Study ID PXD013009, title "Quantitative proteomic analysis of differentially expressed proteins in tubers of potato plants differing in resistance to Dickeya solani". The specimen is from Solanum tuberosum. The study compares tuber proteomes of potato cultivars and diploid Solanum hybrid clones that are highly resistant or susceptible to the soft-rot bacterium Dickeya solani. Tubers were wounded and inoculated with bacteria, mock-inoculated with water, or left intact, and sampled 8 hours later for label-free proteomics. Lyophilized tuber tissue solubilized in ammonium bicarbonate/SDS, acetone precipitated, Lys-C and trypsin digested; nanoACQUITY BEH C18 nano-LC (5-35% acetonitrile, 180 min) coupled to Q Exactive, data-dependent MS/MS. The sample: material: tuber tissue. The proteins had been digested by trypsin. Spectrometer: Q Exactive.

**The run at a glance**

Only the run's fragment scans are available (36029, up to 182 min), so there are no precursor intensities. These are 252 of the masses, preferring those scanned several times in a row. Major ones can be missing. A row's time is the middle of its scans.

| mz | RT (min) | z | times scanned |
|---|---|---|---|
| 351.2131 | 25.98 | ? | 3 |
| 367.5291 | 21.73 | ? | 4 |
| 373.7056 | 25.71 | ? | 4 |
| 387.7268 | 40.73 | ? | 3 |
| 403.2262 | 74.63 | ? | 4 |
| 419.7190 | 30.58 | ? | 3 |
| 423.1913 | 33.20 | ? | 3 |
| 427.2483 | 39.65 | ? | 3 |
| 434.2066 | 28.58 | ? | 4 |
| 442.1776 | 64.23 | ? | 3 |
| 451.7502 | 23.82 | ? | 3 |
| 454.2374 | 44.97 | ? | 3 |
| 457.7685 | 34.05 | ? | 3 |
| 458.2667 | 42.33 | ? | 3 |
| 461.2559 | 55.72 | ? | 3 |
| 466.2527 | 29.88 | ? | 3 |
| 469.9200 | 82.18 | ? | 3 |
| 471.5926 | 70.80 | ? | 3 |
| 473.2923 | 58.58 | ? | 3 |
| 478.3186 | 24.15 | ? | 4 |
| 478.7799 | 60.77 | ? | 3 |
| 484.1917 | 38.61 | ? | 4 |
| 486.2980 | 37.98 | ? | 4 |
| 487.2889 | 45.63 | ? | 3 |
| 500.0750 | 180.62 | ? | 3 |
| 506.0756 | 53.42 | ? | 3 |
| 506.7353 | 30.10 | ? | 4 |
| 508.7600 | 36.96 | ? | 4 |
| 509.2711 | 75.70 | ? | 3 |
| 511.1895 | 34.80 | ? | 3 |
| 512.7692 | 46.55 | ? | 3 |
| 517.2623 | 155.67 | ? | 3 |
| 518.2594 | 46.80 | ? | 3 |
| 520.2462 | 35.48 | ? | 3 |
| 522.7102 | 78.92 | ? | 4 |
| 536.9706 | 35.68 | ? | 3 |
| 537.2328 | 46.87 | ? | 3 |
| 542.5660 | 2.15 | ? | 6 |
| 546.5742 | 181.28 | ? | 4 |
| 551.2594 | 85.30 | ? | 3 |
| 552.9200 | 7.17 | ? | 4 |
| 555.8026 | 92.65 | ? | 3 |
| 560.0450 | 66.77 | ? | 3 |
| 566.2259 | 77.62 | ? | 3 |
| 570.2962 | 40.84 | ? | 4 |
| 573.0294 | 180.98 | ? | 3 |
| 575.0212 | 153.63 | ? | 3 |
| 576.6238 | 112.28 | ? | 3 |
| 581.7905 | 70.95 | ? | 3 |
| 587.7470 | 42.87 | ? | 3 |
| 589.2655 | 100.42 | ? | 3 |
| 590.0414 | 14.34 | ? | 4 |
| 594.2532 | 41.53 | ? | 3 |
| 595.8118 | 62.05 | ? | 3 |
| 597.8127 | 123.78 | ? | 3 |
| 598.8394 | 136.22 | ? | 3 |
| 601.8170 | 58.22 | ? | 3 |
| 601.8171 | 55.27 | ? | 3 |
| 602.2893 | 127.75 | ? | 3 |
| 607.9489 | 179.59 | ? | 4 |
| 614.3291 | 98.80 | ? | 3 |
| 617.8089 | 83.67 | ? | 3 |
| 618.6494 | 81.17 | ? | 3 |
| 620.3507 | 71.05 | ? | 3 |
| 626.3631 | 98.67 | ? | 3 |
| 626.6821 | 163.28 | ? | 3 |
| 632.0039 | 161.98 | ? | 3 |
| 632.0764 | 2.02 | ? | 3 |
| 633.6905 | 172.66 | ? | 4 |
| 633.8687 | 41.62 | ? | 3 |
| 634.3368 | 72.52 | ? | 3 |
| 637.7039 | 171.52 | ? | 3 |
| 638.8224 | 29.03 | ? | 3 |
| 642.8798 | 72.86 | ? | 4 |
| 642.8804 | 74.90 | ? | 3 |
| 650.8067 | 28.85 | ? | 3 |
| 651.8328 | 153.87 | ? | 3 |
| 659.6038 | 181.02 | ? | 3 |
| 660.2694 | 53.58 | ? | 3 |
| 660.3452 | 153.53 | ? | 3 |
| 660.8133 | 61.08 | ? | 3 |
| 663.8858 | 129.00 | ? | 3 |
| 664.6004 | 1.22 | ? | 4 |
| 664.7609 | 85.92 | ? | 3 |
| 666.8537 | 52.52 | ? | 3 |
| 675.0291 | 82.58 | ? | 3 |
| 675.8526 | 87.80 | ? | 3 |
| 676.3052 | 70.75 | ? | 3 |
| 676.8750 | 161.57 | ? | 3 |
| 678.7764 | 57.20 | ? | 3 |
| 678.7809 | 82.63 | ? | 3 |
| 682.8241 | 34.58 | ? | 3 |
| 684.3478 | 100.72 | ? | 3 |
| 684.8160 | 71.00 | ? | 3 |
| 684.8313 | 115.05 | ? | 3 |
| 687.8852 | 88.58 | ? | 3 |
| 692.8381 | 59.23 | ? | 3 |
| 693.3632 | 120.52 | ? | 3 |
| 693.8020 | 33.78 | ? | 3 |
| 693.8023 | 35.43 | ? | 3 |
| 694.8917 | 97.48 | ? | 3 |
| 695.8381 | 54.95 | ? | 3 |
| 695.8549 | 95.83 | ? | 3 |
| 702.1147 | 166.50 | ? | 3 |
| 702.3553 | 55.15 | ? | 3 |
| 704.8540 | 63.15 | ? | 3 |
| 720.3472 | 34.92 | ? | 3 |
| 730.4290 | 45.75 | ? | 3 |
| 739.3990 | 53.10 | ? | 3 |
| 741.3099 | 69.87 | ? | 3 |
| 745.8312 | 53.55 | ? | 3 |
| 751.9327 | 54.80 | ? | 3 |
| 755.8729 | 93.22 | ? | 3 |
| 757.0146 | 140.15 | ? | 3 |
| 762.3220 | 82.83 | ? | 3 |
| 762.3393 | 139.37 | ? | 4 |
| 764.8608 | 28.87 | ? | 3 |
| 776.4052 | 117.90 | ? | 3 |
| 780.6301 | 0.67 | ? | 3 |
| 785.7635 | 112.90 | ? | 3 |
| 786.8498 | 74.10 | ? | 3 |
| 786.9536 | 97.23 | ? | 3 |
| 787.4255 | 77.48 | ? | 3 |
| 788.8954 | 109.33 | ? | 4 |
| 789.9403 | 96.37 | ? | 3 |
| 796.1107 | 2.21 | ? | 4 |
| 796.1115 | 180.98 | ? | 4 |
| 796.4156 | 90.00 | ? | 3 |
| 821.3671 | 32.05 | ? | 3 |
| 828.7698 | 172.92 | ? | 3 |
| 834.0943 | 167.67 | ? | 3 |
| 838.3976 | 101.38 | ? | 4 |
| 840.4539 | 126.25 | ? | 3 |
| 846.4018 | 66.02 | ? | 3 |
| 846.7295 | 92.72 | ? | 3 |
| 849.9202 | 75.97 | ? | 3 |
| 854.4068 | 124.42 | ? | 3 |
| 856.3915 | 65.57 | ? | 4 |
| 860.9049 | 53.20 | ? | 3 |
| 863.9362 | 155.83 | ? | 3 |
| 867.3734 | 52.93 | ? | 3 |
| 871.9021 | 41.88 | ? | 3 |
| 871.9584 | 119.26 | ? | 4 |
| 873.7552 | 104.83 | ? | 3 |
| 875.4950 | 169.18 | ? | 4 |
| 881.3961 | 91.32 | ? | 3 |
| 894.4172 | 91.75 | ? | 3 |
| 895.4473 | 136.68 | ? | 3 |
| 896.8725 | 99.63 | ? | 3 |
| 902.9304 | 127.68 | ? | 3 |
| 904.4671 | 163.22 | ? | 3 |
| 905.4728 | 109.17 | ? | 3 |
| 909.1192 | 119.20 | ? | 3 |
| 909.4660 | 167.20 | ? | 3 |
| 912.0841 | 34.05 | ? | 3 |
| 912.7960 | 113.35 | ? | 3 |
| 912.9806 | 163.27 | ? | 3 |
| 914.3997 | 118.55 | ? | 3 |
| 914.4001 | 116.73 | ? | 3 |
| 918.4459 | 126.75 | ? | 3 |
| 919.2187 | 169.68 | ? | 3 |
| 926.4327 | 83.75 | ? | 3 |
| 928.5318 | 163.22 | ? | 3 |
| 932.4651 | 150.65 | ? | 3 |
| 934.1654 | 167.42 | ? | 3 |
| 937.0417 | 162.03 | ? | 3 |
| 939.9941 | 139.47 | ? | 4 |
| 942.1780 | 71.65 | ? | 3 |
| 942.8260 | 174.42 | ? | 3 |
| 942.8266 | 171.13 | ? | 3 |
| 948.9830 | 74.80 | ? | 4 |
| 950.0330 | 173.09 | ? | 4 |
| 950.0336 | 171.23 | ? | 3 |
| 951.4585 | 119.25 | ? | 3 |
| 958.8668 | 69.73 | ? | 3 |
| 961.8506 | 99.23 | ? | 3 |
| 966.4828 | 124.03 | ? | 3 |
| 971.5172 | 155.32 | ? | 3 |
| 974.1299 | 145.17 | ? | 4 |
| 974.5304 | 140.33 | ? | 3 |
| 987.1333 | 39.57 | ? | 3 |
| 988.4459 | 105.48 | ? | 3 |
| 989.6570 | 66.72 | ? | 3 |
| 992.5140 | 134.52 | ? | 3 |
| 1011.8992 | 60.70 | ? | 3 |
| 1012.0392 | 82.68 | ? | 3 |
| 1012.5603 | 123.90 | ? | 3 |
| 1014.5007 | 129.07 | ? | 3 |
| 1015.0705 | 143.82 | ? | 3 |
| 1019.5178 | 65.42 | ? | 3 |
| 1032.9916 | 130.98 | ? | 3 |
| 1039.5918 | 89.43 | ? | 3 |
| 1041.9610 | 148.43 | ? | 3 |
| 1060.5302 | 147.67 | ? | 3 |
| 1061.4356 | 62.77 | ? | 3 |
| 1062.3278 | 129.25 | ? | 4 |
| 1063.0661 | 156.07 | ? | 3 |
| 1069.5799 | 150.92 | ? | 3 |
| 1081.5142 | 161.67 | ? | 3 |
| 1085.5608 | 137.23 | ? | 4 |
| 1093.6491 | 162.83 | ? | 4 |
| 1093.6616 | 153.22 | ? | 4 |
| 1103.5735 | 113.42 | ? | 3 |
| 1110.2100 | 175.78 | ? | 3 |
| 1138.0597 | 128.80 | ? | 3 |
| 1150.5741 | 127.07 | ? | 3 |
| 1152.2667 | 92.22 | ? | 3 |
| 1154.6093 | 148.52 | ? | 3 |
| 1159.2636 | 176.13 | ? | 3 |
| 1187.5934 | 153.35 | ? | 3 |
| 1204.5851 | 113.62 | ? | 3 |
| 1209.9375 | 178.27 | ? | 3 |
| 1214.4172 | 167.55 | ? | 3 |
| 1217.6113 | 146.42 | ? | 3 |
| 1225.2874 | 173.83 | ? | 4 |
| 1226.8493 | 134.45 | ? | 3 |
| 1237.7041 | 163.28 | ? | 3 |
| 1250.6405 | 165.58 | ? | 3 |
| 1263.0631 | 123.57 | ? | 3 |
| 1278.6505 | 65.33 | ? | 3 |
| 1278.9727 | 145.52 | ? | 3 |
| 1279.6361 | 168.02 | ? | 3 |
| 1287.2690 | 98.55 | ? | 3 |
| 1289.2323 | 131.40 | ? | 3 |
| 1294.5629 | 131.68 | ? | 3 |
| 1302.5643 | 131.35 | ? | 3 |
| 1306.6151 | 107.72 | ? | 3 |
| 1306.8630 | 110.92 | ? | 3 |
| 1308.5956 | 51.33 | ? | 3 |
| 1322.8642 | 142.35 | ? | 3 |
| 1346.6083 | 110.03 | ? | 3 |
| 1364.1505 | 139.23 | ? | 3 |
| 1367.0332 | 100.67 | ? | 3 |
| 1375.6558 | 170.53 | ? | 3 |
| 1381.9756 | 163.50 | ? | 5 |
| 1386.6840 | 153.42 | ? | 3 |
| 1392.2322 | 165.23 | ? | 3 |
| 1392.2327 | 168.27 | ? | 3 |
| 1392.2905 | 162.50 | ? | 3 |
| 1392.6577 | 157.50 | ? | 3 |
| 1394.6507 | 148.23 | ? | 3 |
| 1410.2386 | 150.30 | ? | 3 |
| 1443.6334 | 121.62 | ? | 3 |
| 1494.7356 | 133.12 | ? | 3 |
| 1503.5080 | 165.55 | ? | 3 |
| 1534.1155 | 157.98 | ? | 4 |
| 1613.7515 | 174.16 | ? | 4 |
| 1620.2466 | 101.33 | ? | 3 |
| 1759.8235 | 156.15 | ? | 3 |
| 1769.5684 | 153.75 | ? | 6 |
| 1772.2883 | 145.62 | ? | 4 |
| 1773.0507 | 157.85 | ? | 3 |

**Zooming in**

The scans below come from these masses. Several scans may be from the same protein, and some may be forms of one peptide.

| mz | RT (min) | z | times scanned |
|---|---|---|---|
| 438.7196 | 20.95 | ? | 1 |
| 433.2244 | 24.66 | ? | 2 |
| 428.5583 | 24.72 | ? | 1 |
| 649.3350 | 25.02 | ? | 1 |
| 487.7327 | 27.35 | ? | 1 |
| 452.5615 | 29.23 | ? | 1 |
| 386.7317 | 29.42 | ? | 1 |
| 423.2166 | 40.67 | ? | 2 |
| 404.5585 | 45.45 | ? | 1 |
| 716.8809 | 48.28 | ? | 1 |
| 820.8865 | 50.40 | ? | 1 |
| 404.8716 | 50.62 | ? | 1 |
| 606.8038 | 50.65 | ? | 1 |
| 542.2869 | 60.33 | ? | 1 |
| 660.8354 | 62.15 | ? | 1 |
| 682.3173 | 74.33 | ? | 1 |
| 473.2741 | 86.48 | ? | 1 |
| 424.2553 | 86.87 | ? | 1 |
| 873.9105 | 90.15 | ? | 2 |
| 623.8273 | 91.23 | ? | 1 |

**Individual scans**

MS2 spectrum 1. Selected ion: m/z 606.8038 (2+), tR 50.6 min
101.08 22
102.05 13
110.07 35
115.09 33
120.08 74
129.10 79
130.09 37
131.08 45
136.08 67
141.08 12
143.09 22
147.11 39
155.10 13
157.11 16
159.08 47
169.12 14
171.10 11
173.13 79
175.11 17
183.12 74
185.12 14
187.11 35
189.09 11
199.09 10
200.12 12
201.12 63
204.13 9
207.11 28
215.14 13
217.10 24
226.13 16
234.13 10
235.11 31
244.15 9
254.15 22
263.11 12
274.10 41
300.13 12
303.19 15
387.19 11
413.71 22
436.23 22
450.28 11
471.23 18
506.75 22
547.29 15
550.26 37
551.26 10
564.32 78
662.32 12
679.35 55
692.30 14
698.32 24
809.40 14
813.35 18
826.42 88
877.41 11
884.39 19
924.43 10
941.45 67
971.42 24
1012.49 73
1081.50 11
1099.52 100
Best hit: ISADFDNFRK [secure]
Annotation: imm(F) 120.08; y1-NH3 130.09; y1 147.11; a2 173.13; b2 201.12; b3-H2O 254.15; int SAD 274.10; b4 387.19; y6^2 413.71; y3 450.28; y7^2 471.23; y8^2 506.75; y9^2 550.26; y4 564.32; y5-NH3 662.32; y5 679.35; y6-NH3 809.40; y6 826.42; y7-NH3 924.43; y7 941.45; y8 1012.49; y9-H2O 1081.50; y9 1099.52

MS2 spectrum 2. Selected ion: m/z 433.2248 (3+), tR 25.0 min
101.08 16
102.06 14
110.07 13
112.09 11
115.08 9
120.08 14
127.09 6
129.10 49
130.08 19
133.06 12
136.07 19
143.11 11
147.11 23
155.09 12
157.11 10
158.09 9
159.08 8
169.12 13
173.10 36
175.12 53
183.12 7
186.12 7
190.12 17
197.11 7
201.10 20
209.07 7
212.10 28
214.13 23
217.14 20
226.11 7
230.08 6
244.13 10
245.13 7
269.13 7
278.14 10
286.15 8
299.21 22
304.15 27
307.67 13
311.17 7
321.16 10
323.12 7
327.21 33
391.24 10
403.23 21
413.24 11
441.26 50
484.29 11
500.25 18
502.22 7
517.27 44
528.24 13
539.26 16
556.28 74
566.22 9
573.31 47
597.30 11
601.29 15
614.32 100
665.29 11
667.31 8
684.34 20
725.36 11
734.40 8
Best hit: RGLNDQPNVER [secure]
Annotation: imm(E) 102.06; imm(R-NH3) 112.09; y1-H2O 157.11; y1-NH3 158.09; y1 175.12; b2 214.13; y2-H2O 286.15; y5^2 307.67; int PNV 311.17; b3 327.21; y3 403.23; b4 441.26; y4-NH3 500.25; y4 517.27; b5-NH3 539.26; b5 556.28; y5-NH3 597.30; y5 614.32; b6-NH3 667.31; b6 684.34; y6-NH3 725.36

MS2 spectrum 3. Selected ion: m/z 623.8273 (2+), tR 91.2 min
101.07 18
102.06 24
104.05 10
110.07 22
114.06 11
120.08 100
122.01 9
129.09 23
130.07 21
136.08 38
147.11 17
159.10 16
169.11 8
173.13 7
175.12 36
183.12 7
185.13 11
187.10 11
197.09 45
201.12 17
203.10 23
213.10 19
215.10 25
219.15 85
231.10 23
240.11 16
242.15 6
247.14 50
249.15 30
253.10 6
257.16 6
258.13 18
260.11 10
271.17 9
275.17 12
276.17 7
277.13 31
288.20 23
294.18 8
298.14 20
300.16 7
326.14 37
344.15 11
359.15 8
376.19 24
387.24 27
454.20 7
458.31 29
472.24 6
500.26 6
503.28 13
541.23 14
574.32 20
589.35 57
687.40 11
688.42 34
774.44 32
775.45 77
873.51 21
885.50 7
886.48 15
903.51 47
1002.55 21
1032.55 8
Best hit: [Acetyl]-ATEQSVMAVIR [secure]
Annotation: imm(M) 104.05; b1 114.06; y1 175.12; b2-H2O 197.09; b2 215.10; y2-NH3 271.17; y2 288.20; b3-H2O 326.14; b3 344.15; int TEQ 359.15; y4 458.31; b5-H2O 541.23; y5 589.35; y6 688.42; y7 775.45; y8-H2O 885.50; y8-NH3 886.48; y8 903.51; y9 1032.55

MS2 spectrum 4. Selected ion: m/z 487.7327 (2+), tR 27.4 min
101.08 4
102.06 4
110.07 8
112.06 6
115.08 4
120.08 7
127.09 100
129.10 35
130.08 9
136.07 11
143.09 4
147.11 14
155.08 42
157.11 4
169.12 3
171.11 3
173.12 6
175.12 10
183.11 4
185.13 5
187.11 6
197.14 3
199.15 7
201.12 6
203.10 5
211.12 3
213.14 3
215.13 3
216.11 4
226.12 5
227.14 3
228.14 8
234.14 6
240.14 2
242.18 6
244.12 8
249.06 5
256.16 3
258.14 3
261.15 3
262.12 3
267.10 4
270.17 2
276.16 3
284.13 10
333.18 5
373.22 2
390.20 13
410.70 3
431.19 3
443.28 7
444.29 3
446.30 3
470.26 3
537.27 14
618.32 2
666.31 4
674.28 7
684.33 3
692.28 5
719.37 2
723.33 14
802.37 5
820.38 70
Best hit: GPPGEFGGEK [secure]
Annotation: imm(F) 120.08; a2 127.09; y1-H2O 129.10; b2 155.08; y2-H2O 258.14; int FGG 262.12; y4 390.20; y8^2 410.70; int PGEF 431.19; y5 537.27; y6 666.31; y7 723.33; y8-H2O 802.37; y8 820.38

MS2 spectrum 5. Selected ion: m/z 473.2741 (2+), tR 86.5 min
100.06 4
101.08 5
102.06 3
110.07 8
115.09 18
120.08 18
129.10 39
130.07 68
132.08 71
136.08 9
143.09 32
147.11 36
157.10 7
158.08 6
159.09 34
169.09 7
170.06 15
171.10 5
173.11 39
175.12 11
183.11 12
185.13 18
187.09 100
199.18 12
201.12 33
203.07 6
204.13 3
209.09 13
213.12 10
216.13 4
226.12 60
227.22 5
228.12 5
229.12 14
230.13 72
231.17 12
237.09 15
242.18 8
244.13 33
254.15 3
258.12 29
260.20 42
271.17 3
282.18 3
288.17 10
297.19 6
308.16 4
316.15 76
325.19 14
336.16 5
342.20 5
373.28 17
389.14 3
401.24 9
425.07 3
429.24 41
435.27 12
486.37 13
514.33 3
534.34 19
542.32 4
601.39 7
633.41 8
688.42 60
Best hit: AWSDIILK [secure]
Annotation: y1-H2O 129.10; y1 147.11; imm(W) 159.09; a2 230.13; b2 258.12; y2 260.20; int SDI 316.15; int DII 342.20; y3 373.28; int WSD 389.14; y7-NH3^2 429.24; y4 486.37; y5 601.39; y6 688.42

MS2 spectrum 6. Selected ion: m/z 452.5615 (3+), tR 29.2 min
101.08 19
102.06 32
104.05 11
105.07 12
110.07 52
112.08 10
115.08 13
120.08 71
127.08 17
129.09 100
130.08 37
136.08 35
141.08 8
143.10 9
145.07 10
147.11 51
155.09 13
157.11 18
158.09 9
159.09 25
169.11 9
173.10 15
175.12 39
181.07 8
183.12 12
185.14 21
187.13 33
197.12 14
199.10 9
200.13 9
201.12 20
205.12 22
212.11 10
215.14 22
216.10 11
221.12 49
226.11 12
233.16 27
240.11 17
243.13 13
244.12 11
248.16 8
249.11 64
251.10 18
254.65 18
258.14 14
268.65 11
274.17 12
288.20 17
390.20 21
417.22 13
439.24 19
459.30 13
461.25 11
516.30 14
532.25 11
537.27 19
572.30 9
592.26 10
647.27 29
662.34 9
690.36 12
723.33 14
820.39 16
Compared with scan 4, this peptide measures about 381.21 Da heavier. Shared peaks include scan 4's y4, y5, y7 and y8.
Best hit: AGPRGPPGEFGGEK [probable]
Annotation: imm(E) 102.06; imm(F) 120.08; y3-H2O^2 158.09; b6^2 268.65; y4 390.20; b5 439.24; b12-NH3^2 532.25; y5 537.27; b8 690.36; y7 723.33; y8 820.39

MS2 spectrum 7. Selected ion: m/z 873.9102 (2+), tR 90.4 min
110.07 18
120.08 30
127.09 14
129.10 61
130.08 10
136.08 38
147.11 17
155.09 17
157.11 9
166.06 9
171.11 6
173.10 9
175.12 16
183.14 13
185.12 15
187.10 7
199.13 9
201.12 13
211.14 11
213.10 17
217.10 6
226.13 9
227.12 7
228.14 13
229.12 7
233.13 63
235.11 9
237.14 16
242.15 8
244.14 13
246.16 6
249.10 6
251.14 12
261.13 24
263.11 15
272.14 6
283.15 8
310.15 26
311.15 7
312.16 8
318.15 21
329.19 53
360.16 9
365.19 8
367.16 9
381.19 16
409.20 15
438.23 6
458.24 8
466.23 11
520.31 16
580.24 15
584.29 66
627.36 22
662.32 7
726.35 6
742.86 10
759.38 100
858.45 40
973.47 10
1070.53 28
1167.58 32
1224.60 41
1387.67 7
Best hit: FDPYGPPDVPGFEPGR [secure]
Annotation: imm(F) 120.08; imm(Y) 136.08; y1-H2O 157.11; a2 235.11; y3-NH3 312.16; int PYG 318.15; y3 329.19; b3 360.16; int GPPD 367.16; y4 458.24; int PDVPG 466.23; b5 580.24; y11^2 584.29; y6 662.32; y14^2 742.86; y7 759.38; y8 858.45; y9 973.47; y10 1070.53; y11 1167.58; y12 1224.60; y13 1387.67

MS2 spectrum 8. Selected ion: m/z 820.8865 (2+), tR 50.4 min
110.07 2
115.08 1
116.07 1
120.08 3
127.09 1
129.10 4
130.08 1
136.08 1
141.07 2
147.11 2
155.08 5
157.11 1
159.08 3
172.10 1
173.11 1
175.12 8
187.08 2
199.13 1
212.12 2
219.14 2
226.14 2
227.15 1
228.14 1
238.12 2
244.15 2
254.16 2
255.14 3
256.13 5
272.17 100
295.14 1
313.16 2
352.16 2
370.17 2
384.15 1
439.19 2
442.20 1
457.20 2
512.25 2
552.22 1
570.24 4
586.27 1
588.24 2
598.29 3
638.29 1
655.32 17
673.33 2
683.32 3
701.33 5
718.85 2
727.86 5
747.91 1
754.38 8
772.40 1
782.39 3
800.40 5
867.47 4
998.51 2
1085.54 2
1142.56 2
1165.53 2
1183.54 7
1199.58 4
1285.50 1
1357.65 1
Best hit: GEPGTGGSMLVGPNDPR [secure]
Annotation: int PG-CO 127.09; int PG 155.08; a2 159.08; y1 175.12; y2-H2O 254.16; y2-NH3 255.14; a3 256.13; y2 272.17; y3-NH3 370.17; int GPND 384.15; b5 442.20; int PGTGGS 457.20; y5 598.29; y6-NH3 638.29; y6 655.32; y15-H2O^2 718.85; y15^2 727.86; y7 754.38; y8 867.47; y9 998.51; y10 1085.54; y11 1142.56; y12 1199.58; y14 1357.65

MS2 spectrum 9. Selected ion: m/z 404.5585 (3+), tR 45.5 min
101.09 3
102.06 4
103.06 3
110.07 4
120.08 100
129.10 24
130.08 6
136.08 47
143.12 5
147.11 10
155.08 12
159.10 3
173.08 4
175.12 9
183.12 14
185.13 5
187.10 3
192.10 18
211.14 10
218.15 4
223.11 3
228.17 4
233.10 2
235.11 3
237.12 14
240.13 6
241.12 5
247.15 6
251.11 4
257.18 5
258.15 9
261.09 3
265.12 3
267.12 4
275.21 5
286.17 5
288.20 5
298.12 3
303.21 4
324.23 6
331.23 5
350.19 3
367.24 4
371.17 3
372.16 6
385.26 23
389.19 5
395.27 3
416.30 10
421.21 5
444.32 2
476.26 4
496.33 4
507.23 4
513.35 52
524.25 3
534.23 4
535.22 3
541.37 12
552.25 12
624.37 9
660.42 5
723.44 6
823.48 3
Best hit: KEMYFPLRK [uncertain] or KEMYFPIRK [uncertain] or EKMYFPLRK [outside chance]
Annotation for the first candidate: imm(F) 120.08; y1-H2O 129.10; imm(Y) 136.08; int PL 211.14; int EM-CO 233.10; b2-H2O 240.13; b2-NH3 241.12; y4^2 257.18; b2 258.15; int EM 261.09; y2 303.21; b3-H2O 371.17; b3-NH3 372.16; b3 389.19; y3 416.30; y4-NH3 496.33; y4 513.35; a4 524.25; b4-H2O 534.23; b4-NH3 535.22; b4 552.25; y5 660.42; y6 823.48

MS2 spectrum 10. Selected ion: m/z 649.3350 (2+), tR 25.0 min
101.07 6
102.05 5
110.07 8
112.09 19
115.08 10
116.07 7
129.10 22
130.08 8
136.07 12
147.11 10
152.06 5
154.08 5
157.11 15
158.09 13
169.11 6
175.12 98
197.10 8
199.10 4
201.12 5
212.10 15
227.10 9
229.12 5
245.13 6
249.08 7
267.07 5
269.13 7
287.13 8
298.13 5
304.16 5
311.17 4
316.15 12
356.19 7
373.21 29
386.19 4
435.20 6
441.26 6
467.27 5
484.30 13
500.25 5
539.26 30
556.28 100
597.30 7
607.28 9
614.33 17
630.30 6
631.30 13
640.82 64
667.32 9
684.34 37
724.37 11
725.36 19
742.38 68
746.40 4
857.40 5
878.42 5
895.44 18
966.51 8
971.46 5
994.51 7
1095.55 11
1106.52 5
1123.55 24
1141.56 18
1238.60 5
The same neutral mass as scan 2, in a different charge state and at about the same time. The peaks in common include that scan's b4, b5, b6, y1 and y5.
Best hit: RGLNDQPNVER [secure]
Annotation: imm(E) 102.05; imm(R-NH3) 112.09; y1-H2O 157.11; y1-NH3 158.09; y1 175.12; b2-NH3 197.10; int PN 212.10; int VE 229.12; y2-NH3 287.13; y2 304.16; int PNV 311.17; b4 441.26; y4-NH3 500.25; b5-NH3 539.26; b5 556.28; y5-NH3 597.30; y5 614.33; p-NH3^2 640.82; b6-NH3 667.32; b6 684.34; y6-H2O 724.37; y6-NH3 725.36; y6 742.38; y7 857.40; b8-NH3 878.42; b8 895.44; a9 966.51; y8 971.46; b9 994.51; a10 1095.55; b10-NH3 1106.52; b10 1123.55; y10 1141.56

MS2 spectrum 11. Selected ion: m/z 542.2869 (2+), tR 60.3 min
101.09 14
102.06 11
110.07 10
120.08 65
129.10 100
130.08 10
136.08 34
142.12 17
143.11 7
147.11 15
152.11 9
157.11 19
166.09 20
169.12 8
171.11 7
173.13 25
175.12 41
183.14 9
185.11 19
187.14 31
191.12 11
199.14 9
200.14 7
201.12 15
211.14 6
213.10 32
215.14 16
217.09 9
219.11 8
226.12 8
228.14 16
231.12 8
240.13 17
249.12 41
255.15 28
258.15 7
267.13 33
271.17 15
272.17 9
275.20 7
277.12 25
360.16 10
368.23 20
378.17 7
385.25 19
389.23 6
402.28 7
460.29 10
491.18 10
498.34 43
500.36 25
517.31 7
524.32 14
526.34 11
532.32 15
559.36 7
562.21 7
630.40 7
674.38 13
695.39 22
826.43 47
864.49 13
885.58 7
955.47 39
Best hit: KEMYFPLR [uncertain] or KEMYFPIR [uncertain]
Annotation for the first candidate: imm(F) 120.08; imm(Y) 136.08; y1 175.12; b2-H2O 240.13; b2 258.15; y2-NH3 271.17; y3-NH3 368.23; y4 532.32; y5 695.39; y6 826.43; y7 955.47

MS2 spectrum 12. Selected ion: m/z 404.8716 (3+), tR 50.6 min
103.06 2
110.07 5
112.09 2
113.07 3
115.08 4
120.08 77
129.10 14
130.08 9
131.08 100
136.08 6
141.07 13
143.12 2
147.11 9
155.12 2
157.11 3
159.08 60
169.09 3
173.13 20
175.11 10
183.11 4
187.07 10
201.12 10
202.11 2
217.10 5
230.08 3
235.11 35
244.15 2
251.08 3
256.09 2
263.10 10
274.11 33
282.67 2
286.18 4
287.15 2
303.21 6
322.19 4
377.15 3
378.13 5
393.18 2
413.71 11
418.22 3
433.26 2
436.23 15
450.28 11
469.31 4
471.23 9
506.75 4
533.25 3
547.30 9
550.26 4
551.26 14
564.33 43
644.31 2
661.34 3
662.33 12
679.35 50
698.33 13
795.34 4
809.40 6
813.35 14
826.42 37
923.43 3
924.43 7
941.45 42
Same neutral mass as scan 1, in a different charge state and at about the same time. Recurring here: that scan's y4, y5, y6, y6^2, y7, y7^2, y8^2 and y9^2.
Best hit: ISADFDNFRK [secure]
Annotation: imm(R-NH3) 112.09; imm(F) 120.08; y1-H2O 129.10; int SA-CO 131.08; int SA-H2O 141.07; y1 147.11; int SA 159.08; a2 173.13; b2-H2O 183.11; b2 201.12; int DF-CO 235.11; int SAD-H2O 256.09; int DF 263.10; int SAD 274.11; y4^2 282.67; y2 303.21; int FDN 377.15; int DFD 378.13; y6^2 413.71; int NFR 418.22; y3-NH3 433.26; y3 450.28; y7^2 471.23; y8^2 506.75; int DNFR 533.25; y4-NH3 547.30; y9^2 550.26; y4 564.33; y5-H2O 661.34; y5-NH3 662.33; y5 679.35; y6-NH3 809.40; y6 826.42; y7-H2O 923.43; y7-NH3 924.43; y7 941.45

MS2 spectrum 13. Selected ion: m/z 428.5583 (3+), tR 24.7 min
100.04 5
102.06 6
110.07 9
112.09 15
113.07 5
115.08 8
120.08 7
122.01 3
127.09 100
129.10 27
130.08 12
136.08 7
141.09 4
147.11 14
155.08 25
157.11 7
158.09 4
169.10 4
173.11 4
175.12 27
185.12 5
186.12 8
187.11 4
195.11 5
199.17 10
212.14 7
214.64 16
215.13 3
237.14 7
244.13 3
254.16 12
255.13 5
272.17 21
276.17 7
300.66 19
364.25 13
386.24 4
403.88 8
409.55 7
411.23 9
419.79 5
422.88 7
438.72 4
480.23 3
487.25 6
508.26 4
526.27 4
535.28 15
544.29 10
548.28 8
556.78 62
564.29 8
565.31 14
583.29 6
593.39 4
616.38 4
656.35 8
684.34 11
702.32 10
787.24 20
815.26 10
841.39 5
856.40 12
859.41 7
Best hit: GPPRFEGDRPR [secure]
Annotation: imm(E) 102.06; imm(R-NH3) 112.09; imm(F) 120.08; a2 127.09; b2 155.08; y1 175.12; y3^2 214.64; y2-H2O 254.16; y2 272.17; y5^2 300.66; y10^3 409.55; p-NH3^3 422.88; y7^2 438.72; y8-NH3^2 508.26; y4-NH3 526.27; y9-NH3^2 556.78; y5-NH3 583.29; b6 684.34; int PRFEGD 702.32; b8 856.40; y7-NH3 859.41

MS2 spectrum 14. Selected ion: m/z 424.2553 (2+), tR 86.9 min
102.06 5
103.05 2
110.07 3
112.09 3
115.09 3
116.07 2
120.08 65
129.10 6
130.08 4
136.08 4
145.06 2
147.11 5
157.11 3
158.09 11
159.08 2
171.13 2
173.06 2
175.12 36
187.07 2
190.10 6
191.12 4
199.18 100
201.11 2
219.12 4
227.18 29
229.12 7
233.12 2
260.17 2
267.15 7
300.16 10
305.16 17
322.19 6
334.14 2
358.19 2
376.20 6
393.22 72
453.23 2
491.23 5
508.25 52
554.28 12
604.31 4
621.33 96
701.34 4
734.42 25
Best hit: LLIDAFR [secure]
Annotation: imm(R-NH3) 112.09; imm(F) 120.08; y1-H2O 157.11; y1-NH3 158.09; y1 175.12; int AF-CO 191.12; a2 199.18; int AF 219.12; b2 227.18; int ID 229.12; int IDA 300.16; y2-NH3 305.16; y2 322.19; int DAF 334.14; y3-NH3 376.20; y3 393.22; y4-NH3 491.23; y4 508.25; y5-NH3 604.31; y5 621.33; y6 734.42

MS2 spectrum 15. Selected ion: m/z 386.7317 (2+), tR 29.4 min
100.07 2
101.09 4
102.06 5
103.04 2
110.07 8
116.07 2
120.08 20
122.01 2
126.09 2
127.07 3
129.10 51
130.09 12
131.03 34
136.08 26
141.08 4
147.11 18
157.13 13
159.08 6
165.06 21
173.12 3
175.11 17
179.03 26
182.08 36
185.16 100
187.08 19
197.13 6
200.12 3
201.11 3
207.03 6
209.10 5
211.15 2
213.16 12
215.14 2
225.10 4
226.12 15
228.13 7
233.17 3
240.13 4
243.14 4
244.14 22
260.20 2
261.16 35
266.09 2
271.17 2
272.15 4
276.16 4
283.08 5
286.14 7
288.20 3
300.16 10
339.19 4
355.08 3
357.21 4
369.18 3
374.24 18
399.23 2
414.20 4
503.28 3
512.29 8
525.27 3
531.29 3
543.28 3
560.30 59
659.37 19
Best hit: LVGELNK [secure]
Annotation: y1-H2O 129.10; y1 147.11; a2 185.16; b2 213.16; y4-H2O^2 243.14; y2 261.16; int GEL 300.16; y3-NH3 357.21; y3 374.24; int GELN 414.20; y4 503.28; y5-NH3 543.28; y5 560.30; y6 659.37

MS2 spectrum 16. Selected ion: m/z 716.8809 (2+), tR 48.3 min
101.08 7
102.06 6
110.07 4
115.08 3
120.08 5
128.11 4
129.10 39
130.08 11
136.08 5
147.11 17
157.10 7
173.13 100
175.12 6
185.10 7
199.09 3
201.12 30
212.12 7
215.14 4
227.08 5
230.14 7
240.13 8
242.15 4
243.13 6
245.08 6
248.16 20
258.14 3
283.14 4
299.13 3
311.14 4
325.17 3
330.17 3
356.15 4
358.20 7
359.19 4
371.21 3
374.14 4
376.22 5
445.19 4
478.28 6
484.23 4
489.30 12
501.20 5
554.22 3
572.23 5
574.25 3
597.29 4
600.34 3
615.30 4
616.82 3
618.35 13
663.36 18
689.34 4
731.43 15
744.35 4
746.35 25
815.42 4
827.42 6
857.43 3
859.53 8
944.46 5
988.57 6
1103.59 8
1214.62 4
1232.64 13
Best hit: SIEDEKIELQTK [secure]
Annotation: imm(E) 102.06; y1-H2O 129.10; y1 147.11; a2 173.13; b2 201.12; int IE-CO 215.14; int LQ 242.15; int IE 243.13; y2 248.16; b3 330.17; y3-NH3 359.19; y3 376.22; b4 445.19; y4 489.30; y5-H2O 600.34; y10^2 616.82; y5 618.35; y6 731.43; b7 815.42; y7 859.53; b8 944.46; y8 988.57; y9 1103.59; y10-H2O 1214.62; y10 1232.64

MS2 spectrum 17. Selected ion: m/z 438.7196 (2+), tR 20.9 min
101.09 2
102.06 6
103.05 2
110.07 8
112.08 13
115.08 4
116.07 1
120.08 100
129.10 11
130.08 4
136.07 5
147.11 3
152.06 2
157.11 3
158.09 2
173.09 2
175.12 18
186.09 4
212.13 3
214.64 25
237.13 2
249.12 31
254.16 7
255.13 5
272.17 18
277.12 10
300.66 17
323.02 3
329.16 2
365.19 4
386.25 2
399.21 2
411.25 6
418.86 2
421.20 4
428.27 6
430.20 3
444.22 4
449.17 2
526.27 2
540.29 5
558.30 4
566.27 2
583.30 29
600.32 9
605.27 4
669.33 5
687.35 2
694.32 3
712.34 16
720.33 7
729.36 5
Compared with scan 13, this peptide measures about 407.23 Da lighter. The peaks in common include scan 13's y1, y2 and y5^2. Moved by the same mass: scan 13's b6 to 277.12 (b2 here), b8 to 449.17 (b4 here).
Best hit: FEGDRPR [secure]
Annotation: imm(E) 102.06; imm(F) 120.08; y1-H2O 157.11; y1-NH3 158.09; y1 175.12; a2 249.12; y2 272.17; b2 277.12; y5^2 300.66; int GDR 329.16; y6^2 365.19; y3-NH3 411.25; y3 428.27; p-NH3^2 430.20; b4 449.17; y4-NH3 526.27; y5-NH3 583.30; y5 600.32; b5 605.27; y6-NH3 712.34; y6 729.36

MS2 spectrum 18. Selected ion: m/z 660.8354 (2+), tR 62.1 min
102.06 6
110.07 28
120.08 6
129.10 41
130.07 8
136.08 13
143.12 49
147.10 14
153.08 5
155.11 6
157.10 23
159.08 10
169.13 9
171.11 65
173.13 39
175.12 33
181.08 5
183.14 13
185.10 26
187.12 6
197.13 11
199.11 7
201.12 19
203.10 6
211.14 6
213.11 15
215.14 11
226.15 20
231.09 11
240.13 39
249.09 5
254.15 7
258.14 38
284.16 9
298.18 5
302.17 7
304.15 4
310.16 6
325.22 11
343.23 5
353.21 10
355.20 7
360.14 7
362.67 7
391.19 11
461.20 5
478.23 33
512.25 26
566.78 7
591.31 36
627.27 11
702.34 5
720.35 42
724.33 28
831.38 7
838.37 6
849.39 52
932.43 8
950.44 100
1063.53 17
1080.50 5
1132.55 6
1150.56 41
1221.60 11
Best hit: VASLTEELSSER [secure]
Annotation: imm(E) 102.06; a2 143.12; b2 171.11; int SL-CO 173.13; y1 175.12; int SL 201.12; b3-H2O 240.13; b3 258.14; int SLT 302.17; b4-H2O 353.21; int TEE 360.14; y3 391.19; y4-NH3 461.20; y4 478.23; y10-H2O^2 566.78; y5 591.31; y6-H2O 702.34; y6 720.35; y7-H2O 831.38; y7 849.39; y8-H2O 932.43; y8 950.44; y9 1063.53; y10-H2O 1132.55; y10 1150.56; y11 1221.60

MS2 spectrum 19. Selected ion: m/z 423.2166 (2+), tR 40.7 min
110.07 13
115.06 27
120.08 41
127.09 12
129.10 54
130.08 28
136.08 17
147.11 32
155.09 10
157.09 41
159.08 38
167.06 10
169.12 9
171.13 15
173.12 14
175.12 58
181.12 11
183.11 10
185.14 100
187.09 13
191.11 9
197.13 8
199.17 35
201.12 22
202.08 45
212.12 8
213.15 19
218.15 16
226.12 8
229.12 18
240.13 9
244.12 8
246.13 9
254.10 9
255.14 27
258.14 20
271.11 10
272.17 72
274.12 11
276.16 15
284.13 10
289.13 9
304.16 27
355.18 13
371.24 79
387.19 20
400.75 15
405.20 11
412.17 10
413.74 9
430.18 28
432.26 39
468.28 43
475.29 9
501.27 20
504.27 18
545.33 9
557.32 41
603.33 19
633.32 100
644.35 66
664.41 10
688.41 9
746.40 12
Best hit: SNSWVPR [secure]
Annotation: y1 175.12; b2 202.08; y2-NH3 255.14; y2 272.17; y3 371.24; y4 557.32; y5 644.35

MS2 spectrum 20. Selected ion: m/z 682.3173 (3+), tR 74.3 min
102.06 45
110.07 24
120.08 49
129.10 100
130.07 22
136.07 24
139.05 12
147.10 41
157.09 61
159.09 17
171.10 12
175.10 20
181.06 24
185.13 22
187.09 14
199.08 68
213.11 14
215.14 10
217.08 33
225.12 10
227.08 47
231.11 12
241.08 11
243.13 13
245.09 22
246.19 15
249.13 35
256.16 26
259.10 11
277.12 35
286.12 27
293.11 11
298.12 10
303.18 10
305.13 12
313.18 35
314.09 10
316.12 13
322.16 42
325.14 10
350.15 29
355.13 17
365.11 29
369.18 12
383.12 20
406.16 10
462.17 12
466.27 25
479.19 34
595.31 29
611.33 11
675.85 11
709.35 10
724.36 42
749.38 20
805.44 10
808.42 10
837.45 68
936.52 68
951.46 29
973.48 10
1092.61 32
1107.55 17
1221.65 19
Best hit: EDSSEFEEGVVLEEYRK [secure]
Annotation: a1 102.06; imm(F) 120.08; imm(Y) 136.07; a2 217.08; int EEG 316.12; y4 595.31; y10^2 611.33; y11^2 675.85; y5 724.36; y12^2 749.38; y6 837.45; y7 936.52; y9 1092.61; y10 1221.65

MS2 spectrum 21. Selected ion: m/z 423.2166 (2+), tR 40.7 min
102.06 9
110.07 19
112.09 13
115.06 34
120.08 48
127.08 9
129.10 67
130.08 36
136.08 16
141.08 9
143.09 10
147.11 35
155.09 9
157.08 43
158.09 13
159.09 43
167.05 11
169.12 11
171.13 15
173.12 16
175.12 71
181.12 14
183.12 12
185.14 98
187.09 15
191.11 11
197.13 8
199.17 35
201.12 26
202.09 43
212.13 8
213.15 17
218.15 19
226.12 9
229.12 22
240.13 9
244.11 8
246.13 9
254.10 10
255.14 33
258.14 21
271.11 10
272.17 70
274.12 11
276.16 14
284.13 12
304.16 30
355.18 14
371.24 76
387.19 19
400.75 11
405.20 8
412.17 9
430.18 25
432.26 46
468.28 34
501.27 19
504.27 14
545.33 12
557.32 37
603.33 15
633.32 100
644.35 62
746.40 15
The same precursor as scan 19 and at about the same time. The peaks in common include that scan's b2, y1, y2, y3, y4 and y5.
Best hit: SNSWVPR [secure]
Annotation: imm(R-NH3) 112.09; y1-NH3 158.09; y1 175.12; b2 202.09; y2-NH3 255.14; b3-H2O 271.11; y2 272.17; y3 371.24; y4 557.32; y5 644.35

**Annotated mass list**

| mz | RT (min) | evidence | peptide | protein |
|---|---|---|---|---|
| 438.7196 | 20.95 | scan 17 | FEGDRPR | Plectin/eS10 N-terminal domain-containing protein (A0ABQ7WSQ4) |
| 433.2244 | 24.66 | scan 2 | RGLNDQPNVER | PI31 proteasome regulator N-terminal domain-containing protein (A0ABQ7TRJ7) |
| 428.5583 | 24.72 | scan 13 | GPPRFEGDRPR | Plectin/eS10 N-terminal domain-containing protein (A0ABQ7WSQ4) |
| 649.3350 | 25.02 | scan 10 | RGLNDQPNVER | PI31 proteasome regulator N-terminal domain-containing protein (A0ABQ7TRJ7) |
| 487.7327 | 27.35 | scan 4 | GPPGEFGGEK | Plectin/eS10 N-terminal domain-containing protein (A0ABQ7WSQ4) |
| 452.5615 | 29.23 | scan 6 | AGPRGPPGEFGGEK | Plectin/eS10 N-terminal domain-containing protein (A0ABQ7WSQ4) |
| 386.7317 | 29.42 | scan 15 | LVGELNK | PI31 proteasome regulator N-terminal domain-containing protein (A0ABQ7TRJ7) |
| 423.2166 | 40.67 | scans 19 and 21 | SNSWVPR | MI domain-containing protein (A0ABQ7U734) |
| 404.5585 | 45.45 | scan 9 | KEMYFPLRK (I or L uncertain) | 60S ribosomal protein L35 (A0ABQ7UUE5) |
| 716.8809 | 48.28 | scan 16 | SIEDEKIELQTK | GrpE protein homolog (A0ABQ7WHF4) |
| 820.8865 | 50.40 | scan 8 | GEPGTGGSMLVGPNDPR | PI31 proteasome regulator N-terminal domain-containing protein (A0ABQ7TRJ7) |
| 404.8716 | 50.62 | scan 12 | ISADFDNFRK | GrpE protein homolog (A0ABQ7WHF4) |
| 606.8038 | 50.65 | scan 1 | ISADFDNFRK | GrpE protein homolog (A0ABQ7WHF4) |
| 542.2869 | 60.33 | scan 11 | KEMYFPLR (I or L uncertain) | 60S ribosomal protein L35 (A0ABQ7UUE5) |
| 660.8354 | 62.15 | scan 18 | VASLTEELSSER | GrpE protein homolog (A0ABQ7WHF4) |
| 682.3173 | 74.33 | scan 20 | EDSSEFEEGVVLEEYRK | GrpE protein homolog (A0ABQ7WHF4) |
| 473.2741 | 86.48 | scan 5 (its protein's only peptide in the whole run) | AWSDIILK | Xylulose kinase (M1A1K1) (rests on one peptide) |
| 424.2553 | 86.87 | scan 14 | LLIDAFR | PI31 proteasome regulator N-terminal domain-containing protein (A0ABQ7TRJ7) |
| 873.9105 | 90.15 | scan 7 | FDPYGPPDVPGFEPGR | PI31 proteasome regulator N-terminal domain-containing protein (A0ABQ7TRJ7) |
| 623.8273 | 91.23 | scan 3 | [Acetyl]-ATEQSVMAVIR | PI31 proteasome regulator N-terminal domain-containing protein (A0ABQ7TRJ7) |

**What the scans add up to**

- Scans 1, 12, 16, 18 and 20: 4 peptides of GrpE protein homolog (KY290_006098, A0ABQ7WHF4). These scans cover residues 157-180, 186-195 and 281-297 of its 357 residues.
- Scans 2, 3, 7, 8, 10, 14 and 15: 6 peptides of PI31 proteasome regulator N-terminal domain-containing protein (KY290_035683, A0ABQ7TRJ7). These scans cover residues 2-12, 98-104, 139-145, 169-179, 221-237 and 261-276 of its 301 residues.
- Scans 4, 6, 13 and 17: 4 peptides of Plectin/eS10 N-terminal domain-containing protein (KY290_002630, A0ABQ7WSQ4). These scans cover residues 112-122 and 131-144 of its 182 residues.
- Scans 9 and 11: 2 peptides of 60S ribosomal protein L35 (KY290_025730, A0ABQ7UUE5). These scans cover residues 110-118 of its 123 residues.